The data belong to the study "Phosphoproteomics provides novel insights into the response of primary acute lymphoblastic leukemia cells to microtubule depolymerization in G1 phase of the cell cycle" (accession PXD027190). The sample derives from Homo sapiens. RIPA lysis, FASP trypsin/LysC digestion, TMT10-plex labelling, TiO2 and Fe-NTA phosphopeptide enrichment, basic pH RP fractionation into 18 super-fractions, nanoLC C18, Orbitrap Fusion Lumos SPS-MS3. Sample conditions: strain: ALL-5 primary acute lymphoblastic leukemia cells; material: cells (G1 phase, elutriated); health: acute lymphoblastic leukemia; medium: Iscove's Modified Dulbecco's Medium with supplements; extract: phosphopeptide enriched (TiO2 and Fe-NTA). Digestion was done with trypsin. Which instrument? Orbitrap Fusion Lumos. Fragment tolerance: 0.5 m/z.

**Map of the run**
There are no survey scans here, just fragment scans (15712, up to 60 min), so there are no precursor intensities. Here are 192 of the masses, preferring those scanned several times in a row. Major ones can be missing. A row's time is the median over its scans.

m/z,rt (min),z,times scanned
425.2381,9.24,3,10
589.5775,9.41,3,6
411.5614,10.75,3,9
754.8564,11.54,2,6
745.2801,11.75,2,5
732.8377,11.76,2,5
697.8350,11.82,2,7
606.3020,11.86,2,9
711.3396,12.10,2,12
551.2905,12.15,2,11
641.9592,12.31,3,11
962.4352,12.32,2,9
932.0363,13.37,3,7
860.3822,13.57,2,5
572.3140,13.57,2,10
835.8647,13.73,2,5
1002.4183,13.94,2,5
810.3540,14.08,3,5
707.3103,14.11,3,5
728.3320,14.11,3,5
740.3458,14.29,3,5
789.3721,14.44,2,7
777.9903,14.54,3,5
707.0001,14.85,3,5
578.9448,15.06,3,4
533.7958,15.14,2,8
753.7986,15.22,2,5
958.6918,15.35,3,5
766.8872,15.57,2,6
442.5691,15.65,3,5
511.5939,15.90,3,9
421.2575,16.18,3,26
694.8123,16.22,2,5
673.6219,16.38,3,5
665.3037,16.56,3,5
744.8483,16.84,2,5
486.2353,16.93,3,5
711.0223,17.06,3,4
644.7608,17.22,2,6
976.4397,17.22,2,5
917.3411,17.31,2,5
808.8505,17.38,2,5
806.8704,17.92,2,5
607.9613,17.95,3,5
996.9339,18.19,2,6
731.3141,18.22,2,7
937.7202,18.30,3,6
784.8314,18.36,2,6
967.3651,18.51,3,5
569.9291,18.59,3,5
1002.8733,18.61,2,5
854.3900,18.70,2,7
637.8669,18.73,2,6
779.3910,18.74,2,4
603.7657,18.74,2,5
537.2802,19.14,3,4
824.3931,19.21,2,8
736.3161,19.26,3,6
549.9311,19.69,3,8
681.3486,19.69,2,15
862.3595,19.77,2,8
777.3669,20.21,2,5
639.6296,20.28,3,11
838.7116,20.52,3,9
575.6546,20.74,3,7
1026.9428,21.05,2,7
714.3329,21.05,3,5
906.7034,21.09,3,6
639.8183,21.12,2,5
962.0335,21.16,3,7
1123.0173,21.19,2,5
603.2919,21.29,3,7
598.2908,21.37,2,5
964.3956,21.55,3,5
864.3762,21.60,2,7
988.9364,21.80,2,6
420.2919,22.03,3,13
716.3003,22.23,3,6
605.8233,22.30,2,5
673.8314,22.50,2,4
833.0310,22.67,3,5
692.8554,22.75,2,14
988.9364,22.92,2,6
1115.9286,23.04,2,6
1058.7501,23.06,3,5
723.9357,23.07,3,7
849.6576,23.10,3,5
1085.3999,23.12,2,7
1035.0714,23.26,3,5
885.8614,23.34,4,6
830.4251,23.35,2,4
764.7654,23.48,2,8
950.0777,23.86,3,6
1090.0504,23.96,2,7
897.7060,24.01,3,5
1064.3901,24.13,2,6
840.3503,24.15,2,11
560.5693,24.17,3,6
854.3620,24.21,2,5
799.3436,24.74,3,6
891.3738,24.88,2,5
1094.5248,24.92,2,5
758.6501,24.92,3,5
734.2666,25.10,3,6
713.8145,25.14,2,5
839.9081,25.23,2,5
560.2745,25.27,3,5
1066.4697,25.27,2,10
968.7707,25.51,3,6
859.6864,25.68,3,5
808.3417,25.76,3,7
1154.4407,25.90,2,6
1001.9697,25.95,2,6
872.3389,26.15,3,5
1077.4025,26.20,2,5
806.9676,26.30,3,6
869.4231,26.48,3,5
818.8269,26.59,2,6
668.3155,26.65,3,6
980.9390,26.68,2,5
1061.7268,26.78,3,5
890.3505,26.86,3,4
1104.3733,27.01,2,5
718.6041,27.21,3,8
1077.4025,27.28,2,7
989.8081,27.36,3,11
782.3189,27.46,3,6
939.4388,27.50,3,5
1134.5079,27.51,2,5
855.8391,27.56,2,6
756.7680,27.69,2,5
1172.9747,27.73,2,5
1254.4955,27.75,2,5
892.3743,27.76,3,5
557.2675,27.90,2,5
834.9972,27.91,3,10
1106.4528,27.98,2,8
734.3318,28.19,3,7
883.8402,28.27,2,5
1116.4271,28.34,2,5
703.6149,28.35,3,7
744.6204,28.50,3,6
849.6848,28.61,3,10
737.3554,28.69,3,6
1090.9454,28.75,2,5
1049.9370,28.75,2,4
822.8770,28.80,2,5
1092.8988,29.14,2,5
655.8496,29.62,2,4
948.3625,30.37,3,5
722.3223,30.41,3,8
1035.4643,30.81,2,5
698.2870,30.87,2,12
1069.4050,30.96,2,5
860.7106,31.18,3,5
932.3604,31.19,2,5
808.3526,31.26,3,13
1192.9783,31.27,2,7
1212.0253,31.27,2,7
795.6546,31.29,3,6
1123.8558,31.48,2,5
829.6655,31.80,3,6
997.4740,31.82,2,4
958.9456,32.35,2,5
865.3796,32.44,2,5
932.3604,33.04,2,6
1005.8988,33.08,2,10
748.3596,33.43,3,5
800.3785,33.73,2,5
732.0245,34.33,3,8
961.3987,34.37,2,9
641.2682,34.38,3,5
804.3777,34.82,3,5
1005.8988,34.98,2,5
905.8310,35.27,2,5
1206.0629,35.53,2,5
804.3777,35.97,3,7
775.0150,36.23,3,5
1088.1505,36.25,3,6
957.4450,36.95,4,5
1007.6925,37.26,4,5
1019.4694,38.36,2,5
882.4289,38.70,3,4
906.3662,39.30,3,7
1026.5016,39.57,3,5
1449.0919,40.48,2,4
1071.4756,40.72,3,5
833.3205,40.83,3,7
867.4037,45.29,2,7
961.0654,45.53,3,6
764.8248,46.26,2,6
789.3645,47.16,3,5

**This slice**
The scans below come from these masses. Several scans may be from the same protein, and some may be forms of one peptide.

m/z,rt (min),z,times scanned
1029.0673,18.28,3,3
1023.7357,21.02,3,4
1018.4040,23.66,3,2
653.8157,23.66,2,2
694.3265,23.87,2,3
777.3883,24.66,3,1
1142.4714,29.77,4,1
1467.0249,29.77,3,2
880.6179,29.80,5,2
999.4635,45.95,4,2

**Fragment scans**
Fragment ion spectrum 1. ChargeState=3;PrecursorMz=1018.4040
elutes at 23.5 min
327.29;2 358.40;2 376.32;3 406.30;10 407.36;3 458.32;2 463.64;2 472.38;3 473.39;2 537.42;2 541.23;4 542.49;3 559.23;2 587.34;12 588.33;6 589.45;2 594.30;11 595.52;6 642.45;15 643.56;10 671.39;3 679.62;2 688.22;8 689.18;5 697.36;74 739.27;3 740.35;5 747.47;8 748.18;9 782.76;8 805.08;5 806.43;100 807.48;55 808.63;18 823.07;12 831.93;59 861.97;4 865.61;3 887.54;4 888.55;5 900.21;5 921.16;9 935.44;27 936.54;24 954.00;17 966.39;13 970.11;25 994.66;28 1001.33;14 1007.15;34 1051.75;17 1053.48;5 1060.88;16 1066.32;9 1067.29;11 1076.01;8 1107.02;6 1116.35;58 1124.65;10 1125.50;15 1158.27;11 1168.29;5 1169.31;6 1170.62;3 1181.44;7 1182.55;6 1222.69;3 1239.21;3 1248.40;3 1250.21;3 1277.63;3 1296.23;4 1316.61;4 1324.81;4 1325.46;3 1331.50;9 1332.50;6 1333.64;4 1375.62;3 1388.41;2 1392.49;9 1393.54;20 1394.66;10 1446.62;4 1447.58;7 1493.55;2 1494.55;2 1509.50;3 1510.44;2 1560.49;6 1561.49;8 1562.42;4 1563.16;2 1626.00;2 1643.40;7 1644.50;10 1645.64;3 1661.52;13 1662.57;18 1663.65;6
Rank 1: [TMT6plex]-QNST[Phospho]PESDYDNTPNDMEPDGMGSSR
Assignment confidence: 0.75
Next best: [TMT6plex]-QNS[Phospho]TPESDYDNTPNDMEPDGMGSSR, 0.15; [TMT6plex]-QNSTPES[Phospho]DYDNTPNDMEPDGMGSSR, 0.05
Matched peaks (top candidate): y8 = 806.43, y8 isotope = 807.48, b15(2+) = 994.66, y9 = 935.44, b4-H3PO4 = 642.45, y18(2+) = 1001.33, b6 = 966.39, y6 = 594.30, b17(2+) = 1124.65, y4 = 406.30, b9 = 1331.50, y10 = 1066.32, y13 = 1392.49, b12-H3PO4(2+) = 782.76, y14(2+) = 747.47, b11 isotope = 1561.49, y11 = 1181.44, b11 = 1560.49, b9 isotope = 1332.50, y11 isotope = 1182.55, b7 = 1053.48, b4 = 740.35, b10 = 1446.62, y16(2+) = 861.97, b3-H2O = 541.23, y4 isotope = 407.36, b2 = 472.38, y5 = 537.42, b3 = 559.23, y14 = 1493.55, y14 isotope = 1494.55

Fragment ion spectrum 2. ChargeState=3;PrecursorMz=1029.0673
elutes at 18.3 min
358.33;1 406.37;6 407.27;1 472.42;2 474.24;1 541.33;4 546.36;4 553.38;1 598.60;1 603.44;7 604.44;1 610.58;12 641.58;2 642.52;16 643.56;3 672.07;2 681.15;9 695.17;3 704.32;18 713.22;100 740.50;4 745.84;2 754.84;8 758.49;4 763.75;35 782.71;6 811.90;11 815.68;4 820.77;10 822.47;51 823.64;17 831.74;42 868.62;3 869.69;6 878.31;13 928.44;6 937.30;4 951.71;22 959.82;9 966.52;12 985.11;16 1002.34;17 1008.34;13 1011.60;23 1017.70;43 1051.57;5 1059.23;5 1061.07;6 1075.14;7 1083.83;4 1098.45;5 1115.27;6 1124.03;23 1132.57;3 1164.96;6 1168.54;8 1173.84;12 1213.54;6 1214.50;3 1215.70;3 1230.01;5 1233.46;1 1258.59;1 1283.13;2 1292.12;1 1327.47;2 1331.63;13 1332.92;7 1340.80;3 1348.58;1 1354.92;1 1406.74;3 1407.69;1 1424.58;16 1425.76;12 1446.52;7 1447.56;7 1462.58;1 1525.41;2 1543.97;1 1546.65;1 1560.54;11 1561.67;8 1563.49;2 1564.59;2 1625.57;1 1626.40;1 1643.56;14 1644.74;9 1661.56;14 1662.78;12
Rank 1: [TMT6plex]-QNS[Phospho]TPESDYDNTPNDM[Oxidation]EPDGM[Oxidation]GSSR
Assignment confidence: 0.55
Next best: [TMT6plex]-QNST[Phospho]PESDYDNTPNDM[Oxidation]EPDGM[Oxidation]GSSR, 0.30; [TMT6plex]-QNSTPES[Phospho]DYDNTPNDM[Oxidation]EPDGM[Oxidation]GSSR, 0.10
Matched peaks (top candidate): y13(2+) = 713.22, y8 = 822.47, b12(2+) = 831.74, y14(2+) = 763.75, y9 = 951.71, y8 isotope = 823.64, b4-H3PO4 = 642.52, y13 = 1424.58, b12 = 1661.56, b9 = 1331.63, y16(2+) = 878.31, y6 = 610.58, y21(2+) = 1173.84, b6 = 966.52, y13 isotope = 1425.76, b11 = 1560.54, y15(2+) = 820.77, y17(2+) = 959.82, b8 = 1168.54, b11 isotope = 1561.67, b10 = 1446.52, b10 isotope = 1447.56, b12-H3PO4(2+) = 782.71, y11 = 1213.54, y4 = 406.37, y19-H2O(2+) = 1051.57, y10 = 1098.45, b16-H2O(2+) = 1059.23, b17-H3PO4(2+) = 1083.83, b4 = 740.50, b3-H3PO4 = 541.33, b4-H3PO4 isotope = 643.56, y11 isotope = 1214.50, b6-H3PO4 = 868.62, b21(2+) = 1340.80, b2 = 472.42, y4 isotope = 407.27

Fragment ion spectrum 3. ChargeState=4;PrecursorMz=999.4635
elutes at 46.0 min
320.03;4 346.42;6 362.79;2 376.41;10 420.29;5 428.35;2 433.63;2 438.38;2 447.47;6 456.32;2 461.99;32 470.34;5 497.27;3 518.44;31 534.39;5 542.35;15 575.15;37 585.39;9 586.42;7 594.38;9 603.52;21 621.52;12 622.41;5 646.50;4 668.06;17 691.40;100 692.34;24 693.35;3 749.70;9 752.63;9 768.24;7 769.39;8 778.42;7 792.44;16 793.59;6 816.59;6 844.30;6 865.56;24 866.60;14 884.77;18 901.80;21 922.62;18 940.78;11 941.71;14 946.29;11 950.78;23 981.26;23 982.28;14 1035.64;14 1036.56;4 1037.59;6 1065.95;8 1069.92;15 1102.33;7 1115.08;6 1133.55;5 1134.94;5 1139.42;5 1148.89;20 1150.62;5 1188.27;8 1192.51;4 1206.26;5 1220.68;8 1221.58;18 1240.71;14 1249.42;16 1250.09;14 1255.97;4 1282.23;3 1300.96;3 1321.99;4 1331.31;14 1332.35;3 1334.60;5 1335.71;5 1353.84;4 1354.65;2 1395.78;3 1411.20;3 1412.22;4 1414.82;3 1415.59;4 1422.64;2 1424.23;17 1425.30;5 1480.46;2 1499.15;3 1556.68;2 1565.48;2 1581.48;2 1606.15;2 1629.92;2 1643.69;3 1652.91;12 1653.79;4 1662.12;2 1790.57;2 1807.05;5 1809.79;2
Rank 1: [TMT6plex]-VVNPLIGLLGEYGGDSDY[Phospho]EEEEEEEQTPPPQPR
Assignment confidence: 0.70
Next best: [TMT6plex]-VVNPLIGLLGEYGGDS[Phospho]DYEEEEEEEQTPPPQPR, 0.25
Matched peaks (top candidate): y6 = 691.40, b9(2+) = 575.15, b7(2+) = 461.99, b8(2+) = 518.44, y6 isotope = 692.34, b6 = 865.56, b10(2+) = 603.52, b9 = 1148.89, b7 = 922.62, y24(2+) = 1424.23, b11(2+) = 668.06, y21(2+) = 1249.42, y7 = 792.44, b3 = 542.35, y21-H2O(2+) = 1240.71, b6 isotope = 866.60, b8 = 1035.64, y22(2+) = 1331.31, b27(2+) = 1652.91, b12(2+) = 749.70, y5 = 594.38, b5 = 752.63, y7 isotope = 793.59, y18(2+) = 1134.94, y19(2+) = 1192.51, b8 isotope = 1036.56, y22-H2O(2+) = 1321.99, b27-H2O(2+) = 1643.69, y4 = 497.27, y23(2+) = 1395.78, b2 = 428.35

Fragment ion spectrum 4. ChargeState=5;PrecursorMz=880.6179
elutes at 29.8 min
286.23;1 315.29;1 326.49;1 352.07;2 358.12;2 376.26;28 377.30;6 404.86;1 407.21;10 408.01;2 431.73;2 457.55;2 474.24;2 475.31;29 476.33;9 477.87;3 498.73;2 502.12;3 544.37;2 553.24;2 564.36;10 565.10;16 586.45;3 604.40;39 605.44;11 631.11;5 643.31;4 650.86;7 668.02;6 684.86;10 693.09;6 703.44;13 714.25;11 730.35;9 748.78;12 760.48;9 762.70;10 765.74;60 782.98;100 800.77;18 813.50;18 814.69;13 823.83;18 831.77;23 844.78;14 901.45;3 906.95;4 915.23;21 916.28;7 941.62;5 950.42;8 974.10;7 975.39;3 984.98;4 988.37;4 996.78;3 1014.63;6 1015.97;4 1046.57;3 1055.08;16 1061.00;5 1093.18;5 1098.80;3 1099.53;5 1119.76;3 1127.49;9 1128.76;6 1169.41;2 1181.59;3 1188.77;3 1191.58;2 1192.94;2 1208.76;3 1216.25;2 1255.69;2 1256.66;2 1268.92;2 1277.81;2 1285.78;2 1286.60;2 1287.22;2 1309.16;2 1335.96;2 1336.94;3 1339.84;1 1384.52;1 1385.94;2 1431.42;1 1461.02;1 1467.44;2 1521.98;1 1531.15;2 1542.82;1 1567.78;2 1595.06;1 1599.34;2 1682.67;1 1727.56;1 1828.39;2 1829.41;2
Rank 1: [TMT6plex]-VQGEAVSNIQENTQTPTVQEESEEEEVDET[Phospho]GVEVK[TMT6plex]
Assignment confidence: 0.65
Next best: [TMT6plex]-VQGEAVSNIQENTQTPTVQEES[Phospho]EEEEVDETGVEVK[TMT6plex], 0.25
Matched peaks (top candidate): y3 = 604.40, y2 = 475.31, y1 = 376.26, b15(2+) = 915.23, b6 = 813.50, y4 = 703.44, y3 isotope = 605.44, b5 = 714.25, b6(2+) = 407.21, b9(2+) = 564.36, y5 = 760.48, b19(2+) or b9 = 1127.49, y2 isotope = 476.33, y1 isotope = 377.30, y6 = 941.62, b4 = 643.31, y3-H2O = 586.45, y19-H3PO4(2+) = 1188.77, b21(2+) = 1256.66, y8-H3PO4(2+) = 544.37, b10 = 1255.69

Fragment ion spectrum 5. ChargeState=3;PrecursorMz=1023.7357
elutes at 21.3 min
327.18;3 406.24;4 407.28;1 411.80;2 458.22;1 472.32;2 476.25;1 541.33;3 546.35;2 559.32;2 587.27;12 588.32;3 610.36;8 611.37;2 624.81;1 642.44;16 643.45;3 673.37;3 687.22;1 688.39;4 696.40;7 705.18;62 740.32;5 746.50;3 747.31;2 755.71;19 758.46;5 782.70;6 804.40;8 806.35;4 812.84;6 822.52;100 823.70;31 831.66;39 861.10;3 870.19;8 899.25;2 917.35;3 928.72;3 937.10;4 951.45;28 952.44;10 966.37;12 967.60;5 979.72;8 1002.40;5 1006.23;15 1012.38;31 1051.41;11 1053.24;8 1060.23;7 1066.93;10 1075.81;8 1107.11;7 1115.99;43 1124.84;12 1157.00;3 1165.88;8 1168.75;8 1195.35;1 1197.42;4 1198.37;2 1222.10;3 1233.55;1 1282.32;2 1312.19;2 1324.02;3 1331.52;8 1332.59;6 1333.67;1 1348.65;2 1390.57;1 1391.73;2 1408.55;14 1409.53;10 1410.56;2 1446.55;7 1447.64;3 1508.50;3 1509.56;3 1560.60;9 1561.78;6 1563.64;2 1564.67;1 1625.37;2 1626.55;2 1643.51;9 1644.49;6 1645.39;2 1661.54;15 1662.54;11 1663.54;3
Rank 1: [TMT6plex]-QNST[Phospho]PESDYDNTPNDMEPDGM[Oxidation]GSSR
Assignment confidence: 0.65
Next best: [TMT6plex]-QNS[Phospho]TPESDYDNTPNDMEPDGM[Oxidation]GSSR, 0.15; [TMT6plex]-QNSTPES[Phospho]DYDNTPNDMEPDGM[Oxidation]GSSR, 0.15
Matched peaks (top candidate): y8 or b12-H2O(2+) = 822.52, y13(2+) = 705.18, b12(2+) = 831.66, y9 or y17(2+) = 951.45, y14(2+) = 755.71, b4-H3PO4 = 642.44, b12 = 1661.54, y13 = 1408.55, b17(2+) = 1124.84, b6 = 966.37, b12 isotope = 1662.54, y13 isotope = 1409.53, b12-H2O = 1643.51, b11 = 1560.60, y8-H2O = 804.40, y16(2+) = 870.19, b7 = 1053.24, b17-H3PO4(2+) = 1075.81, y6 = 610.36, b9 = 1331.52, b10 = 1446.55, b12-H2O isotope = 1644.49, b11 isotope = 1561.78, b4 = 740.32, y11 = 1197.42, b14(2+) = 937.10, y4 = 406.24, b4-H3PO4 isotope = 643.45, b3-H2O = 541.33, y14 = 1509.56, b10 isotope = 1447.64, y11 isotope = 1198.37, y8(2+) = 411.80, y6 isotope = 611.37, b10-H3PO4 = 1348.65, b12-H3PO4 = 1563.64, b3 = 559.32, b9-H3PO4 = 1233.55, y4 isotope = 407.28, b12-H3PO4 isotope = 1564.67

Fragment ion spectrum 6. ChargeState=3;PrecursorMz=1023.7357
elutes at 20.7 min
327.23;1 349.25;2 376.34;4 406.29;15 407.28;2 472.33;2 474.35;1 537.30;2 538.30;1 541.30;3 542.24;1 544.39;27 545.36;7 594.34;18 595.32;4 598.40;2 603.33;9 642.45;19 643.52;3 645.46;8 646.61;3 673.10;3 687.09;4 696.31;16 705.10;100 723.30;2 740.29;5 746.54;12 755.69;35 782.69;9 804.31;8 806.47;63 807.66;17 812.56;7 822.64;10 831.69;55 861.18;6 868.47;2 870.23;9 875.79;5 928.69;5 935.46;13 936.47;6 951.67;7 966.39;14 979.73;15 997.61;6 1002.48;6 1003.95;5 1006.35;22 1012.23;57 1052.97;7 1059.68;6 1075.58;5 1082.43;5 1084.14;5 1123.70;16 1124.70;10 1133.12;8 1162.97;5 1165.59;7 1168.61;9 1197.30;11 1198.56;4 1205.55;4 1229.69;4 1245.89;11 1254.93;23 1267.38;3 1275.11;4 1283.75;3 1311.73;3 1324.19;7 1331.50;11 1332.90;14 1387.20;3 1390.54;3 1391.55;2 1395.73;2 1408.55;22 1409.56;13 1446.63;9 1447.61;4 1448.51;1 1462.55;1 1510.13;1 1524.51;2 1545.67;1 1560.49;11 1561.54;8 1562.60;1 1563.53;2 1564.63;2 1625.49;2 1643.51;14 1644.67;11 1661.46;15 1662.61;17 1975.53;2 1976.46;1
Rank 1: [TMT6plex]-QNST[Phospho]PESDYDNTPNDM[Oxidation]EPDGMGSSR
Assignment confidence: 0.70
Next best: [TMT6plex]-QNS[Phospho]TPESDYDNTPNDM[Oxidation]EPDGMGSSR, 0.25; [TMT6plex]-QNSTPES[Phospho]DYDNTPNDM[Oxidation]EPDGMGSSR, 0.05
Matched peaks (top candidate): y13(2+) = 705.10, y8 = 806.47, b12(2+) = 831.69, y14(2+) = 755.69, y13 = 1408.55, b4-H3PO4 = 642.45, y6 = 594.34, y8 isotope = 807.66, b17-H2O(2+) = 1123.70, y4 = 406.29, b6 = 966.39, b21(2+) = 1332.90, y13 isotope = 1409.56, y9 = 935.46, y14-H2O(2+) = 746.54, y11 = 1197.30, b9 = 1331.50, b11 = 1560.49, b12-H2O(2+) = 822.64, b8 = 1168.61, b10 = 1446.63, b12-H3PO4(2+) = 782.69, y16(2+) = 870.23, b11 isotope = 1561.54, y15(2+) = 812.56, y21(2+) = 1165.59, y17(2+) = 951.67, y9 isotope = 936.47, y10 = 1082.43, b4 = 740.29, b10 isotope = 1447.61, b19-H2O(2+) = 1229.69, y6 isotope = 595.32, b4-H3PO4 isotope = 643.52, b3-H2O = 541.30, b21-H3PO4(2+) = 1283.75, y12 = 1311.73, y3 = 349.25, b23-H2O(2+) = 1395.73, y5 = 537.30, y4 isotope = 407.28, b6-H3PO4 = 868.47, b2 = 472.33, b3-H2O isotope = 542.24

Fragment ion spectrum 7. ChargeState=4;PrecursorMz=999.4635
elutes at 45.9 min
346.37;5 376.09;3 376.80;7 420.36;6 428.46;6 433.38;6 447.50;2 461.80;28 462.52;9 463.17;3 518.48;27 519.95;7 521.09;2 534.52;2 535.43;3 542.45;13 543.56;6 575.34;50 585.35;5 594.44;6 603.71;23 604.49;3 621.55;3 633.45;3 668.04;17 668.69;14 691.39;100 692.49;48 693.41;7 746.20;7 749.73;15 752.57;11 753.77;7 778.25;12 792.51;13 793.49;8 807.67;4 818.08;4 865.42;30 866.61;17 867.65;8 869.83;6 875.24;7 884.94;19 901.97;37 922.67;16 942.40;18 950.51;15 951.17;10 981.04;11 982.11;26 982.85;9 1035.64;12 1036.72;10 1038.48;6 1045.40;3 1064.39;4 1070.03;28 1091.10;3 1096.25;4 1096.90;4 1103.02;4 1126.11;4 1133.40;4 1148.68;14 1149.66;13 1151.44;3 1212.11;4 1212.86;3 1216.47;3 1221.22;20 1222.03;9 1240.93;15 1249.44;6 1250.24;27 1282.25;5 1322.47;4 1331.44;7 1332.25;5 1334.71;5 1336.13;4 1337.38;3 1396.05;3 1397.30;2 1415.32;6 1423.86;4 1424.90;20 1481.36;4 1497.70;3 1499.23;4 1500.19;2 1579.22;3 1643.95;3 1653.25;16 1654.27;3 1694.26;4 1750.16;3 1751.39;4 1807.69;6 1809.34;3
Rank 1: [TMT6plex]-VVNPLIGLLGEYGGDSDY[Phospho]EEEEEEEQTPPPQPR
Assignment confidence: 0.45
Next best: [TMT6plex]-VVNPLIGLLGEYGGDS[Phospho]DYEEEEEEEQTPPPQPR, 0.35; [TMT6plex]-VVNPLIGLLGEYGGDSDYEEEEEEEQT[Phospho]PPPQPR, 0.10
Matched peaks (top candidate): y6 = 691.39, b9(2+) = 575.34, y6 isotope = 692.49, b6 = 865.42, b7(2+) = 461.80, b8(2+) = 518.48, y20(2+) = 1221.22, b6 isotope = 866.61, b11(2+) = 668.04, b7 = 922.67, y21-NH3(2+) or y21-H2O(2+) = 1240.93, b9 = 1148.68, b3 = 542.45, y7 = 792.51, b8 = 1035.64, b5 = 752.57, y7 isotope = 793.49, y21(2+) = 1249.44, y5 = 594.44, b2 = 428.46, b3 isotope = 543.56, b11 = 1334.71

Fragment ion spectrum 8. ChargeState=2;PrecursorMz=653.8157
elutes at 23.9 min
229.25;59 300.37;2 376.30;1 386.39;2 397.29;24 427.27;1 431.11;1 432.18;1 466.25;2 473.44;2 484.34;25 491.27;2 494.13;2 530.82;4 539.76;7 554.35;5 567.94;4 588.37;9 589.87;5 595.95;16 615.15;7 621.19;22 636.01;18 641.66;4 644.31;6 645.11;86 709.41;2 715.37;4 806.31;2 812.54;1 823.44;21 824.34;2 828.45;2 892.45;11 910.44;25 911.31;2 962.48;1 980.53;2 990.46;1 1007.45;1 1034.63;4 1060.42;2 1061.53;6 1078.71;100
Rank 1: [TMT6plex]-SS[Phospho]PAGNSPAPL
Assignment confidence: 0.98
Matched peaks: b9 = 1078.71, p-H2O(2+) = 645.11, y2 = 229.25, b7 = 910.44, y5 or b2 = 484.34, y4 = 397.29, b6 or y9 = 823.44, b7-H2O or y10-H3PO4 = 892.45, b9-NH3 = 1061.53, b4-H3PO4 = 554.35, b2-H3PO4 = 386.39, b9-H2O = 1060.42, y3 = 300.37, b9-H3PO4 = 980.53, b7 isotope = 911.31, b7-H3PO4 = 812.54

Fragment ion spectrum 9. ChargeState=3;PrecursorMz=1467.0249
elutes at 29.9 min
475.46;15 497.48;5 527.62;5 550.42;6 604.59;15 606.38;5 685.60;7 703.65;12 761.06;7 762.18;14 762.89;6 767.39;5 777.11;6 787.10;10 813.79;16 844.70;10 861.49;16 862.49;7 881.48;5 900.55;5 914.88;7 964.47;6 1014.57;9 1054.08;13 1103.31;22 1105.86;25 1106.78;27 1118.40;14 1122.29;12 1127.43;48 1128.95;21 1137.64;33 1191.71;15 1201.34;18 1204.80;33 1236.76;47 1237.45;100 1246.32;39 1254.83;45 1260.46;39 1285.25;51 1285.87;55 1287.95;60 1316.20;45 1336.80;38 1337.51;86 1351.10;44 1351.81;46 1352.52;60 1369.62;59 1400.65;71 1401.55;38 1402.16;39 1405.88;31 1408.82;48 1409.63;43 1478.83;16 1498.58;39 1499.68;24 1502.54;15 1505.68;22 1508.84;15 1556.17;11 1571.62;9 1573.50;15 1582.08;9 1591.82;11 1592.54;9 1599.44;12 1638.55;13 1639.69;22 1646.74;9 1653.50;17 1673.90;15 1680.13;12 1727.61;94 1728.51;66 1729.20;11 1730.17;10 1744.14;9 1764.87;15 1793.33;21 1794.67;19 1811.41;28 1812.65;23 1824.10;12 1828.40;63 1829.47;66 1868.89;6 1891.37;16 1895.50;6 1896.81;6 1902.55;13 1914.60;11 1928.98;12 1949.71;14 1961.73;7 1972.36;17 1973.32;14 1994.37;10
Rank 1: [TMT6plex]-VQGEAVSNIQENTQTPTVQEES[Phospho]EEEEVDETGVEVK[TMT6plex]
Assignment confidence: 0.50
Next best: [TMT6plex]-VQGEAVSNIQENTQT[Phospho]PTVQEESEEEEVDETGVEVK[TMT6plex], 0.25; [TMT6plex]-VQGEAVSNIQENTQTPT[Phospho]VQEESEEEEVDETGVEVK[TMT6plex], 0.15
Matched peaks (top candidate): y19(2+) = 1237.45, b14 = 1727.61, y22(2+) = 1400.65, b14 isotope = 1728.51, y20(2+) = 1285.87, b9 or b19(2+) = 1127.43, y23-H3PO4(2+) = 1402.16, b12 = 1498.58, y21(2+) = 1336.80, y17(2+) = 1137.64, y9 = 1204.80, b30-H2O(2+) = 1811.41, b12 isotope = 1499.68, y33(2+) = 1972.36, y6 = 861.49, b19-H2O(2+) = 1118.40, b27-H2O(2+) = 1638.55, y12 = 1591.82, a13 = 1571.62, y6 isotope = 862.49, b15(2+) = 914.88, b7 = 900.55

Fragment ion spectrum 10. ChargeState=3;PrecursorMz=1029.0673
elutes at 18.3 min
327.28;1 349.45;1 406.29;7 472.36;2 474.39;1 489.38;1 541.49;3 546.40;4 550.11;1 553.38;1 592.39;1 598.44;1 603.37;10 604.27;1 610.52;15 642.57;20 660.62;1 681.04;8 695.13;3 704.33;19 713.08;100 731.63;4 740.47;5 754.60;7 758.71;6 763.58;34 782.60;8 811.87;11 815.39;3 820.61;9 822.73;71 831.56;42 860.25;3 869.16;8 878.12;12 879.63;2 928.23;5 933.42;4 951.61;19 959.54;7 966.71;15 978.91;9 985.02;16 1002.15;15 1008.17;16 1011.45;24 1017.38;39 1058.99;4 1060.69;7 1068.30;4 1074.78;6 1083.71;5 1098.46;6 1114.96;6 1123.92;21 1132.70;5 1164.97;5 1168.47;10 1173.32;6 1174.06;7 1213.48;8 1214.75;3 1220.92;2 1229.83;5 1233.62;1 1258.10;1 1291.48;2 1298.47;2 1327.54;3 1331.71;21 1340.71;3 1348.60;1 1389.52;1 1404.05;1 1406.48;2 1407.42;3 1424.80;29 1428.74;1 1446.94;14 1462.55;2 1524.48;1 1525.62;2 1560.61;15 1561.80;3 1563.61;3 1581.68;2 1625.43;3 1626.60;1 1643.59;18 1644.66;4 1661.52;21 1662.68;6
Rank 1: [TMT6plex]-QNS[Phospho]TPESDYDNTPNDM[Oxidation]EPDGM[Oxidation]GSSR
Assignment confidence: 0.45
Next best: [TMT6plex]-QNST[Phospho]PESDYDNTPNDM[Oxidation]EPDGM[Oxidation]GSSR, 0.35; [TMT6plex]-QNSTPES[Phospho]DYDNTPNDM[Oxidation]EPDGM[Oxidation]GSSR, 0.15
Matched peaks (top candidate): y13(2+) = 713.08, y8 or b12-H2O(2+) = 822.73, b12(2+) = 831.56, y18(2+) = 1017.38, y14(2+) = 763.58, y13 = 1424.80, b17-H2O(2+) = 1123.92, b9 = 1331.71, b4-H3PO4 = 642.57, y9 = 951.61, y18-H2O(2+) = 1008.17, y6 = 610.52, b11 = 1560.61, b6 = 966.71, b10 = 1446.94, y16(2+) = 878.12, b8 = 1168.47, y15(2+) or b5-NH3 = 820.61, y11 = 1213.48, y16-H2O(2+) = 869.16, b12-H3PO4(2+) = 782.60, y17(2+) = 959.54, y19(2+) = 1060.69, y14-H2O(2+) = 754.60, y4 = 406.29, y10 = 1098.46, b14-H2O(2+) = 928.23, b19-H2O(2+) = 1229.83, b17-H3PO4(2+) = 1083.71, b4 = 740.47, b16(2+) = 1068.30, b11 isotope = 1561.80, b3-H3PO4 = 541.49, b24-H3PO4(2+) = 1407.42, y12 = 1327.54, b21(2+) = 1340.71, b2 = 472.36

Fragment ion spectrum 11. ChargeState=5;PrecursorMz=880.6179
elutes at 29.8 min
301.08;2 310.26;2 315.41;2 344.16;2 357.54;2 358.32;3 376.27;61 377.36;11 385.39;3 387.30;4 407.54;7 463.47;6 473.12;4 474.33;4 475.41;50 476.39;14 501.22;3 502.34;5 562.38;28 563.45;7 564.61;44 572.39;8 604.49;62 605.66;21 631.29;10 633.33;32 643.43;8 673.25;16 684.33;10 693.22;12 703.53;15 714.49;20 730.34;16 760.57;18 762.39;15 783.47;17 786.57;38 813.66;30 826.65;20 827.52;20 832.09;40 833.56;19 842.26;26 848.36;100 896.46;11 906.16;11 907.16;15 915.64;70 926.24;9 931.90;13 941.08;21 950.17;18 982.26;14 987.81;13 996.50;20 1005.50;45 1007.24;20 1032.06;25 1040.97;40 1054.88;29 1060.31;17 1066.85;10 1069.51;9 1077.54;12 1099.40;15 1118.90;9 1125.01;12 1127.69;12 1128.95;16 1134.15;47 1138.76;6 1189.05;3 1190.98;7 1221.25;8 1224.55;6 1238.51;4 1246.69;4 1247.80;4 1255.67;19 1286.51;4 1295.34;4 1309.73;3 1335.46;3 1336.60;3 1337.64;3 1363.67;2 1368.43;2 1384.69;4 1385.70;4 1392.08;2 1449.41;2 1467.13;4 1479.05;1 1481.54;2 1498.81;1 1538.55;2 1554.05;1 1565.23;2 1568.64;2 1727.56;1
Rank 1: [TMT6plex]-VQGEAVSNIQENTQT[Phospho]PTVQEESEEEEVDETGVEVK[TMT6plex]
Assignment confidence: 0.55
Next best: [TMT6plex]-VQGEAVSNIQENTQTPTVQEESEEEEVDET[Phospho]GVEVK[TMT6plex], 0.10; [TMT6plex]-VQGEAVSNIQENT[Phospho]QTPTVQEESEEEEVDETGVEVK[TMT6plex], 0.10; [TMT6plex]-VQGEAVSNIQENTQTPTVQEES[Phospho]EEEEVDETGVEVK[TMT6plex], 0.10
Matched peaks (top candidate): y3 = 604.49, y1 = 376.27, y2 = 475.41, b17-H3PO4(2+) = 1005.50, b9(2+) = 564.61, b6 = 813.66, b18-H3PO4(2+) = 1054.88, y3 isotope = 605.66, b5 = 714.49, b10 = 1255.67, y5 = 760.57, y4 = 703.53, y2 isotope = 476.39, b9 = 1127.69, y1 isotope = 377.36, b19-H3PO4(2+) = 1118.90, b4 = 643.43, b21-H3PO4(2+) = 1247.80, b11 = 1384.69, b11 isotope = 1385.70, y1-H2O = 358.32, y21(2+) = 1336.60, b12 = 1498.81

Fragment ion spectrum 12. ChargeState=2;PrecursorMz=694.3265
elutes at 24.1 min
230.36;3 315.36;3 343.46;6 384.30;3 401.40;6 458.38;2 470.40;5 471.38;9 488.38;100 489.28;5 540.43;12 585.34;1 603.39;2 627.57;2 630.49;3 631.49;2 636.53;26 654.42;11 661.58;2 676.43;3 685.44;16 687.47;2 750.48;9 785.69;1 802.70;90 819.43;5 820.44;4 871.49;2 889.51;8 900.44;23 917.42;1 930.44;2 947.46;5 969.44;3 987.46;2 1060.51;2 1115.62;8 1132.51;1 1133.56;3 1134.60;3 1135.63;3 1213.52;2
Rank 1: [TMT6plex]-LQS[Phospho]FDSPER
Assignment confidence: 0.99
Matched peaks: y4 = 488.38, b5-H3PO4 = 802.70, b5 = 900.44, p-H2O(2+) = 685.44, b3-H3PO4 = 540.43, y6 = 750.48, b2 = 471.38, b6-H3PO4 = 889.51, b8-H3PO4 = 1115.62, y3 = 401.40, b1 = 343.46, y4 isotope = 489.28, y8-H3PO4 = 947.46, y7-H3PO4 = 819.43, y4-H2O = 470.40, y3-NH3 = 384.30, b6-H2O = 969.44, a1 = 315.36, b4-H3PO4 = 687.47, y5 = 603.39, b6 = 987.46, y5-H2O = 585.34

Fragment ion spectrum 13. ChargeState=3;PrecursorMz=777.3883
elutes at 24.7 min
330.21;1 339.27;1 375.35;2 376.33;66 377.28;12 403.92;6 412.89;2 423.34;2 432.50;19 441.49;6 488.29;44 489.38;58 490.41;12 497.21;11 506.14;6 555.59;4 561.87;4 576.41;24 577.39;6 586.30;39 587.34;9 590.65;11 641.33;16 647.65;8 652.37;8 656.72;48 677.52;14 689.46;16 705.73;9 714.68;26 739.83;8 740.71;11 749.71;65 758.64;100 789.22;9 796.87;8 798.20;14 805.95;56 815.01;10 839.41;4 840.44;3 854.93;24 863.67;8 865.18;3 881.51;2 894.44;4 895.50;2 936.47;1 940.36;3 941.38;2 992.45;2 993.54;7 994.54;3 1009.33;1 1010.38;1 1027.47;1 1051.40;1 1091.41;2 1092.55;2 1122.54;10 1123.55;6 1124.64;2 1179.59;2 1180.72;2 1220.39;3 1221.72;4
Rank 1: no confident match

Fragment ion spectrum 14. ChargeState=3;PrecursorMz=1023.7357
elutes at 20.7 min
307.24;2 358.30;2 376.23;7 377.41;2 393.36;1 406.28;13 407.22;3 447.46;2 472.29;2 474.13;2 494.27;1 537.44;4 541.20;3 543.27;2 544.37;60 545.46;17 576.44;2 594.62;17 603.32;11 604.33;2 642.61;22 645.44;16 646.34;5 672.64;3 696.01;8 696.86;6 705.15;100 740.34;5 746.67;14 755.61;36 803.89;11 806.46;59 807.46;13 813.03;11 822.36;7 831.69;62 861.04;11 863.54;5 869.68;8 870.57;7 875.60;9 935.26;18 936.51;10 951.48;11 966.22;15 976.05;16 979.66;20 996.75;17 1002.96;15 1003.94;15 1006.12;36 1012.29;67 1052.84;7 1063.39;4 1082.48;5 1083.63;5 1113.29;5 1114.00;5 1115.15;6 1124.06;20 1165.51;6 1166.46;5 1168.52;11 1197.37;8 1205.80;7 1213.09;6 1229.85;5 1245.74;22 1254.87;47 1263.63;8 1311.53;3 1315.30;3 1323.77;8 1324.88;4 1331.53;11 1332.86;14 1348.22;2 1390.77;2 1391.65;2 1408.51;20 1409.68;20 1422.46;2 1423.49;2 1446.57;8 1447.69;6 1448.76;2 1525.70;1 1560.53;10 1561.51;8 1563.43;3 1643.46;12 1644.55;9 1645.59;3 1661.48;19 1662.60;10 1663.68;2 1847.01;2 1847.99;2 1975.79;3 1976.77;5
Rank 1: [TMT6plex]-QNS[Phospho]TPESDYDNTPNDM[Oxidation]EPDGMGSSR
Assignment confidence: 0.60
Next best: [TMT6plex]-QNST[Phospho]PESDYDNTPNDM[Oxidation]EPDGMGSSR, 0.35
Matched peaks (top candidate): y13(2+) = 705.15, b12(2+) = 831.69, y8 = 806.46, y14(2+) = 755.61, y13 isotope = 1409.68, y13 = 1408.51, b12 = 1661.48, y9 = 935.26, b6 = 966.22, y14-NH3(2+) or y14-H2O(2+) = 746.67, b21(2+) = 1332.86, y8 isotope = 807.46, y4 = 406.28, y17(2+) = 951.48, b8 = 1168.52, b9 = 1331.53, b12 isotope = 1662.60, b11 = 1560.53, b10 = 1446.57, y11 = 1197.37, b11 isotope = 1561.51, y16(2+) = 869.68, b12-H2O(2+) = 822.36, y21(2+) = 1165.51, b10 isotope = 1447.69, b17-H3PO4(2+) = 1083.63, b4 = 740.34, y10 = 1082.48, y12 = 1311.53, b3-H3PO4 = 541.20, y4 isotope = 407.22, b2 = 472.29

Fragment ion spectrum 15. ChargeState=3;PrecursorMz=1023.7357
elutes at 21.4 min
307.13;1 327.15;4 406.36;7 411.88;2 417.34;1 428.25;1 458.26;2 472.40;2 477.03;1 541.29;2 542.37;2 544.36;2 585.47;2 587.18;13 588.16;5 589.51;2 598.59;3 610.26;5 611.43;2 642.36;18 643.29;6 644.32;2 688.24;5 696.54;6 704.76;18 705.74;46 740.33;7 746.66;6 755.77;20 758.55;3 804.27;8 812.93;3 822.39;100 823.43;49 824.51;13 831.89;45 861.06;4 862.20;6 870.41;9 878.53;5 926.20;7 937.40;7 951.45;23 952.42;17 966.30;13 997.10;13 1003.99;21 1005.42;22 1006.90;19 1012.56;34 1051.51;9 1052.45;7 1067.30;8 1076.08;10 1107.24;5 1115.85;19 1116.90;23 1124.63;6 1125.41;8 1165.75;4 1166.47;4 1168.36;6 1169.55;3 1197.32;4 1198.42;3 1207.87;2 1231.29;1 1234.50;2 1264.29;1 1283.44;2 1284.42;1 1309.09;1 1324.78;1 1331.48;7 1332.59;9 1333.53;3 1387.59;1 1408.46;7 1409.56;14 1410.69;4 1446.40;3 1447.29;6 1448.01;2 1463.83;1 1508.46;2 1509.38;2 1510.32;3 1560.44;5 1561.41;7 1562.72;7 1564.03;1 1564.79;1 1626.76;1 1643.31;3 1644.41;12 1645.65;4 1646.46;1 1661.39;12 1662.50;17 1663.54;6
Rank 1: [TMT6plex]-QNST[Phospho]PESDYDNTPNDMEPDGM[Oxidation]GSSR
Assignment confidence: 0.55
Next best: [TMT6plex]-QNS[Phospho]TPESDYDNTPNDMEPDGM[Oxidation]GSSR, 0.30; [TMT6plex]-QNSTPES[Phospho]DYDNTPNDMEPDGM[Oxidation]GSSR, 0.10
Matched peaks (top candidate): y8 = 822.39, y8 isotope = 823.43, y9 or y17(2+) = 951.45, y20(2+) = 1116.90, y14(2+) = 755.77, b17-H2O(2+) or b17-NH3(2+) = 1115.85, y13(2+) = 704.76, b4-H3PO4 = 642.36, b6 = 966.30, b12 = 1661.39, b21(2+) = 1332.59, y8-H2O = 804.27, b9 = 1331.48, y13 = 1408.46, y4 = 406.36, b4 = 740.33, b8 = 1168.36, b4-H3PO4 isotope = 643.29, b11 = 1560.44, y6 = 610.26, y11 = 1197.32, b8 isotope = 1169.55, y11 isotope = 1198.42, b10 = 1446.40, b24(2+) = 1448.01, b2 = 472.40, y6 isotope = 611.43, b3-H2O = 541.29

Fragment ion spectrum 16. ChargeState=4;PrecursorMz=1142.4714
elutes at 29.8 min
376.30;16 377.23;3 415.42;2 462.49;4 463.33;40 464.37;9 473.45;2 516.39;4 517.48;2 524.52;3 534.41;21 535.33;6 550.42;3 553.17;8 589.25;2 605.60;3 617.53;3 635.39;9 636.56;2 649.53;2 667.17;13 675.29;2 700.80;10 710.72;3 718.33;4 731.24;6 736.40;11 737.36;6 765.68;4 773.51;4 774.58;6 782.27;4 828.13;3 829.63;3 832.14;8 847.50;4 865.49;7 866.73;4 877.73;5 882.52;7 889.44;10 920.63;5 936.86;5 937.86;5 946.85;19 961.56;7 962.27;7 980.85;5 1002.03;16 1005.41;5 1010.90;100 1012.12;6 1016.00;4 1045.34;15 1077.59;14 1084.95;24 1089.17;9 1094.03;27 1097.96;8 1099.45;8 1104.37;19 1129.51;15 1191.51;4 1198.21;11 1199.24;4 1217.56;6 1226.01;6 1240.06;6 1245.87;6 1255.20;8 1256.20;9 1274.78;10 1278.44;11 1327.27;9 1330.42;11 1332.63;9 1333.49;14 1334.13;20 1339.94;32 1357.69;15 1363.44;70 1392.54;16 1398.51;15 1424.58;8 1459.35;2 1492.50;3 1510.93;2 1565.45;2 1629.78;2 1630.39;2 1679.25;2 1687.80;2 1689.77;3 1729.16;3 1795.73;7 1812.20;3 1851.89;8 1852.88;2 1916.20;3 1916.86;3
Rank 1: [TMT6plex]-T[Phospho]INNQHSVESQDNDQPDYDSVAS[Phospho]DEDT[Phospho]DLETTASK[TMT6plex]
Assignment confidence: 0.20
Next best: [TMT6plex]-TINNQHS[Phospho]VESQDNDQPDYDSVAS[Phospho]DEDT[Phospho]DLETTASK[TMT6plex], 0.15; [TMT6plex]-T[Phospho]INNQHSVESQDNDQPDYDS[Phospho]VAS[Phospho]DEDTDLETTASK[TMT6plex], 0.10; [TMT6plex]-TINNQHS[Phospho]VESQDNDQPDYDS[Phospho]VAS[Phospho]DEDTDLETTASK[TMT6plex], 0.05
Matched peaks (top candidate): b15(2+) = 1010.90, y2 = 463.33, b21-H2O(2+) or b21-NH3(2+) = 1339.94, y3 = 534.41, b7 = 1104.37, b14(2+) = 946.85, y1 = 376.30, b9(2+) = 667.17, b18(2+) = 1198.21, y5 = 736.40, y20(2+) or y9 = 1274.78, y2 isotope = 464.37, y4 = 635.39, b9 = 1332.63, b29(2+) = 1851.89, y6 = 865.49, y5 isotope = 737.36, y3 isotope = 535.33, b11(2+) = 774.58, y3-H2O = 516.39, y6-H2O = 847.50, y1 isotope = 377.23, y4 isotope = 636.56, y3-H2O isotope = 517.48

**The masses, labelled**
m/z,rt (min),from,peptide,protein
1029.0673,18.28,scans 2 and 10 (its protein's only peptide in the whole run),[TMT6plex]-QNS[Phospho]TPESDYDNTPNDM[Oxidation]EPDGM[Oxidation]GSSR (site uncertain),GIT2 (rests on one peptide)
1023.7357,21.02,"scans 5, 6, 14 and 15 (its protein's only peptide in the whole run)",[TMT6plex]-QNST[Phospho]PESDYDNTPNDM[Oxidation]EPDGMGSSR (site uncertain),GIT2 (rests on one peptide)
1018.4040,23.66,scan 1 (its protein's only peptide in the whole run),[TMT6plex]-QNST[Phospho]PESDYDNTPNDMEPDGMGSSR (site uncertain),GIT2 (rests on one peptide)
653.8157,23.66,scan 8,[TMT6plex]-SS[Phospho]PAGNSPAPL,PEG10 (or a close relative)
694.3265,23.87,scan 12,[TMT6plex]-LQS[Phospho]FDSPER,RBM6
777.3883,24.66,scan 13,unlabelled,-
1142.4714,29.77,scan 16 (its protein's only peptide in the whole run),[TMT6plex]-T[Phospho]INNQHSVESQDNDQPDYDSVAS[Phospho]DEDT[Phospho]DLETTASK[TMT6plex] (only a guess),"GIT2, if the peptide is right (rests on one peptide)"
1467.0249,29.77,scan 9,[TMT6plex]-VQGEAVSNIQENTQTPTVQEES[Phospho]EEEEVDETGVEVK[TMT6plex] (site uncertain),NACA
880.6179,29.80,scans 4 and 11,[TMT6plex]-VQGEAVSNIQENTQTPTVQEESEEEEVDET[Phospho]GVEVK[TMT6plex] (site uncertain),NACA
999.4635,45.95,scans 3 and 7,[TMT6plex]-VVNPLIGLLGEYGGDSDY[Phospho]EEEEEEEQTPPPQPR (site uncertain),RBM6

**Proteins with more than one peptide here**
- Scans 3, 7 and 12: 2 peptides of RNA-binding protein 6 (RBM6, P78332). These scans cover residues 897-929 and 1020-1028 of its 1123 residues.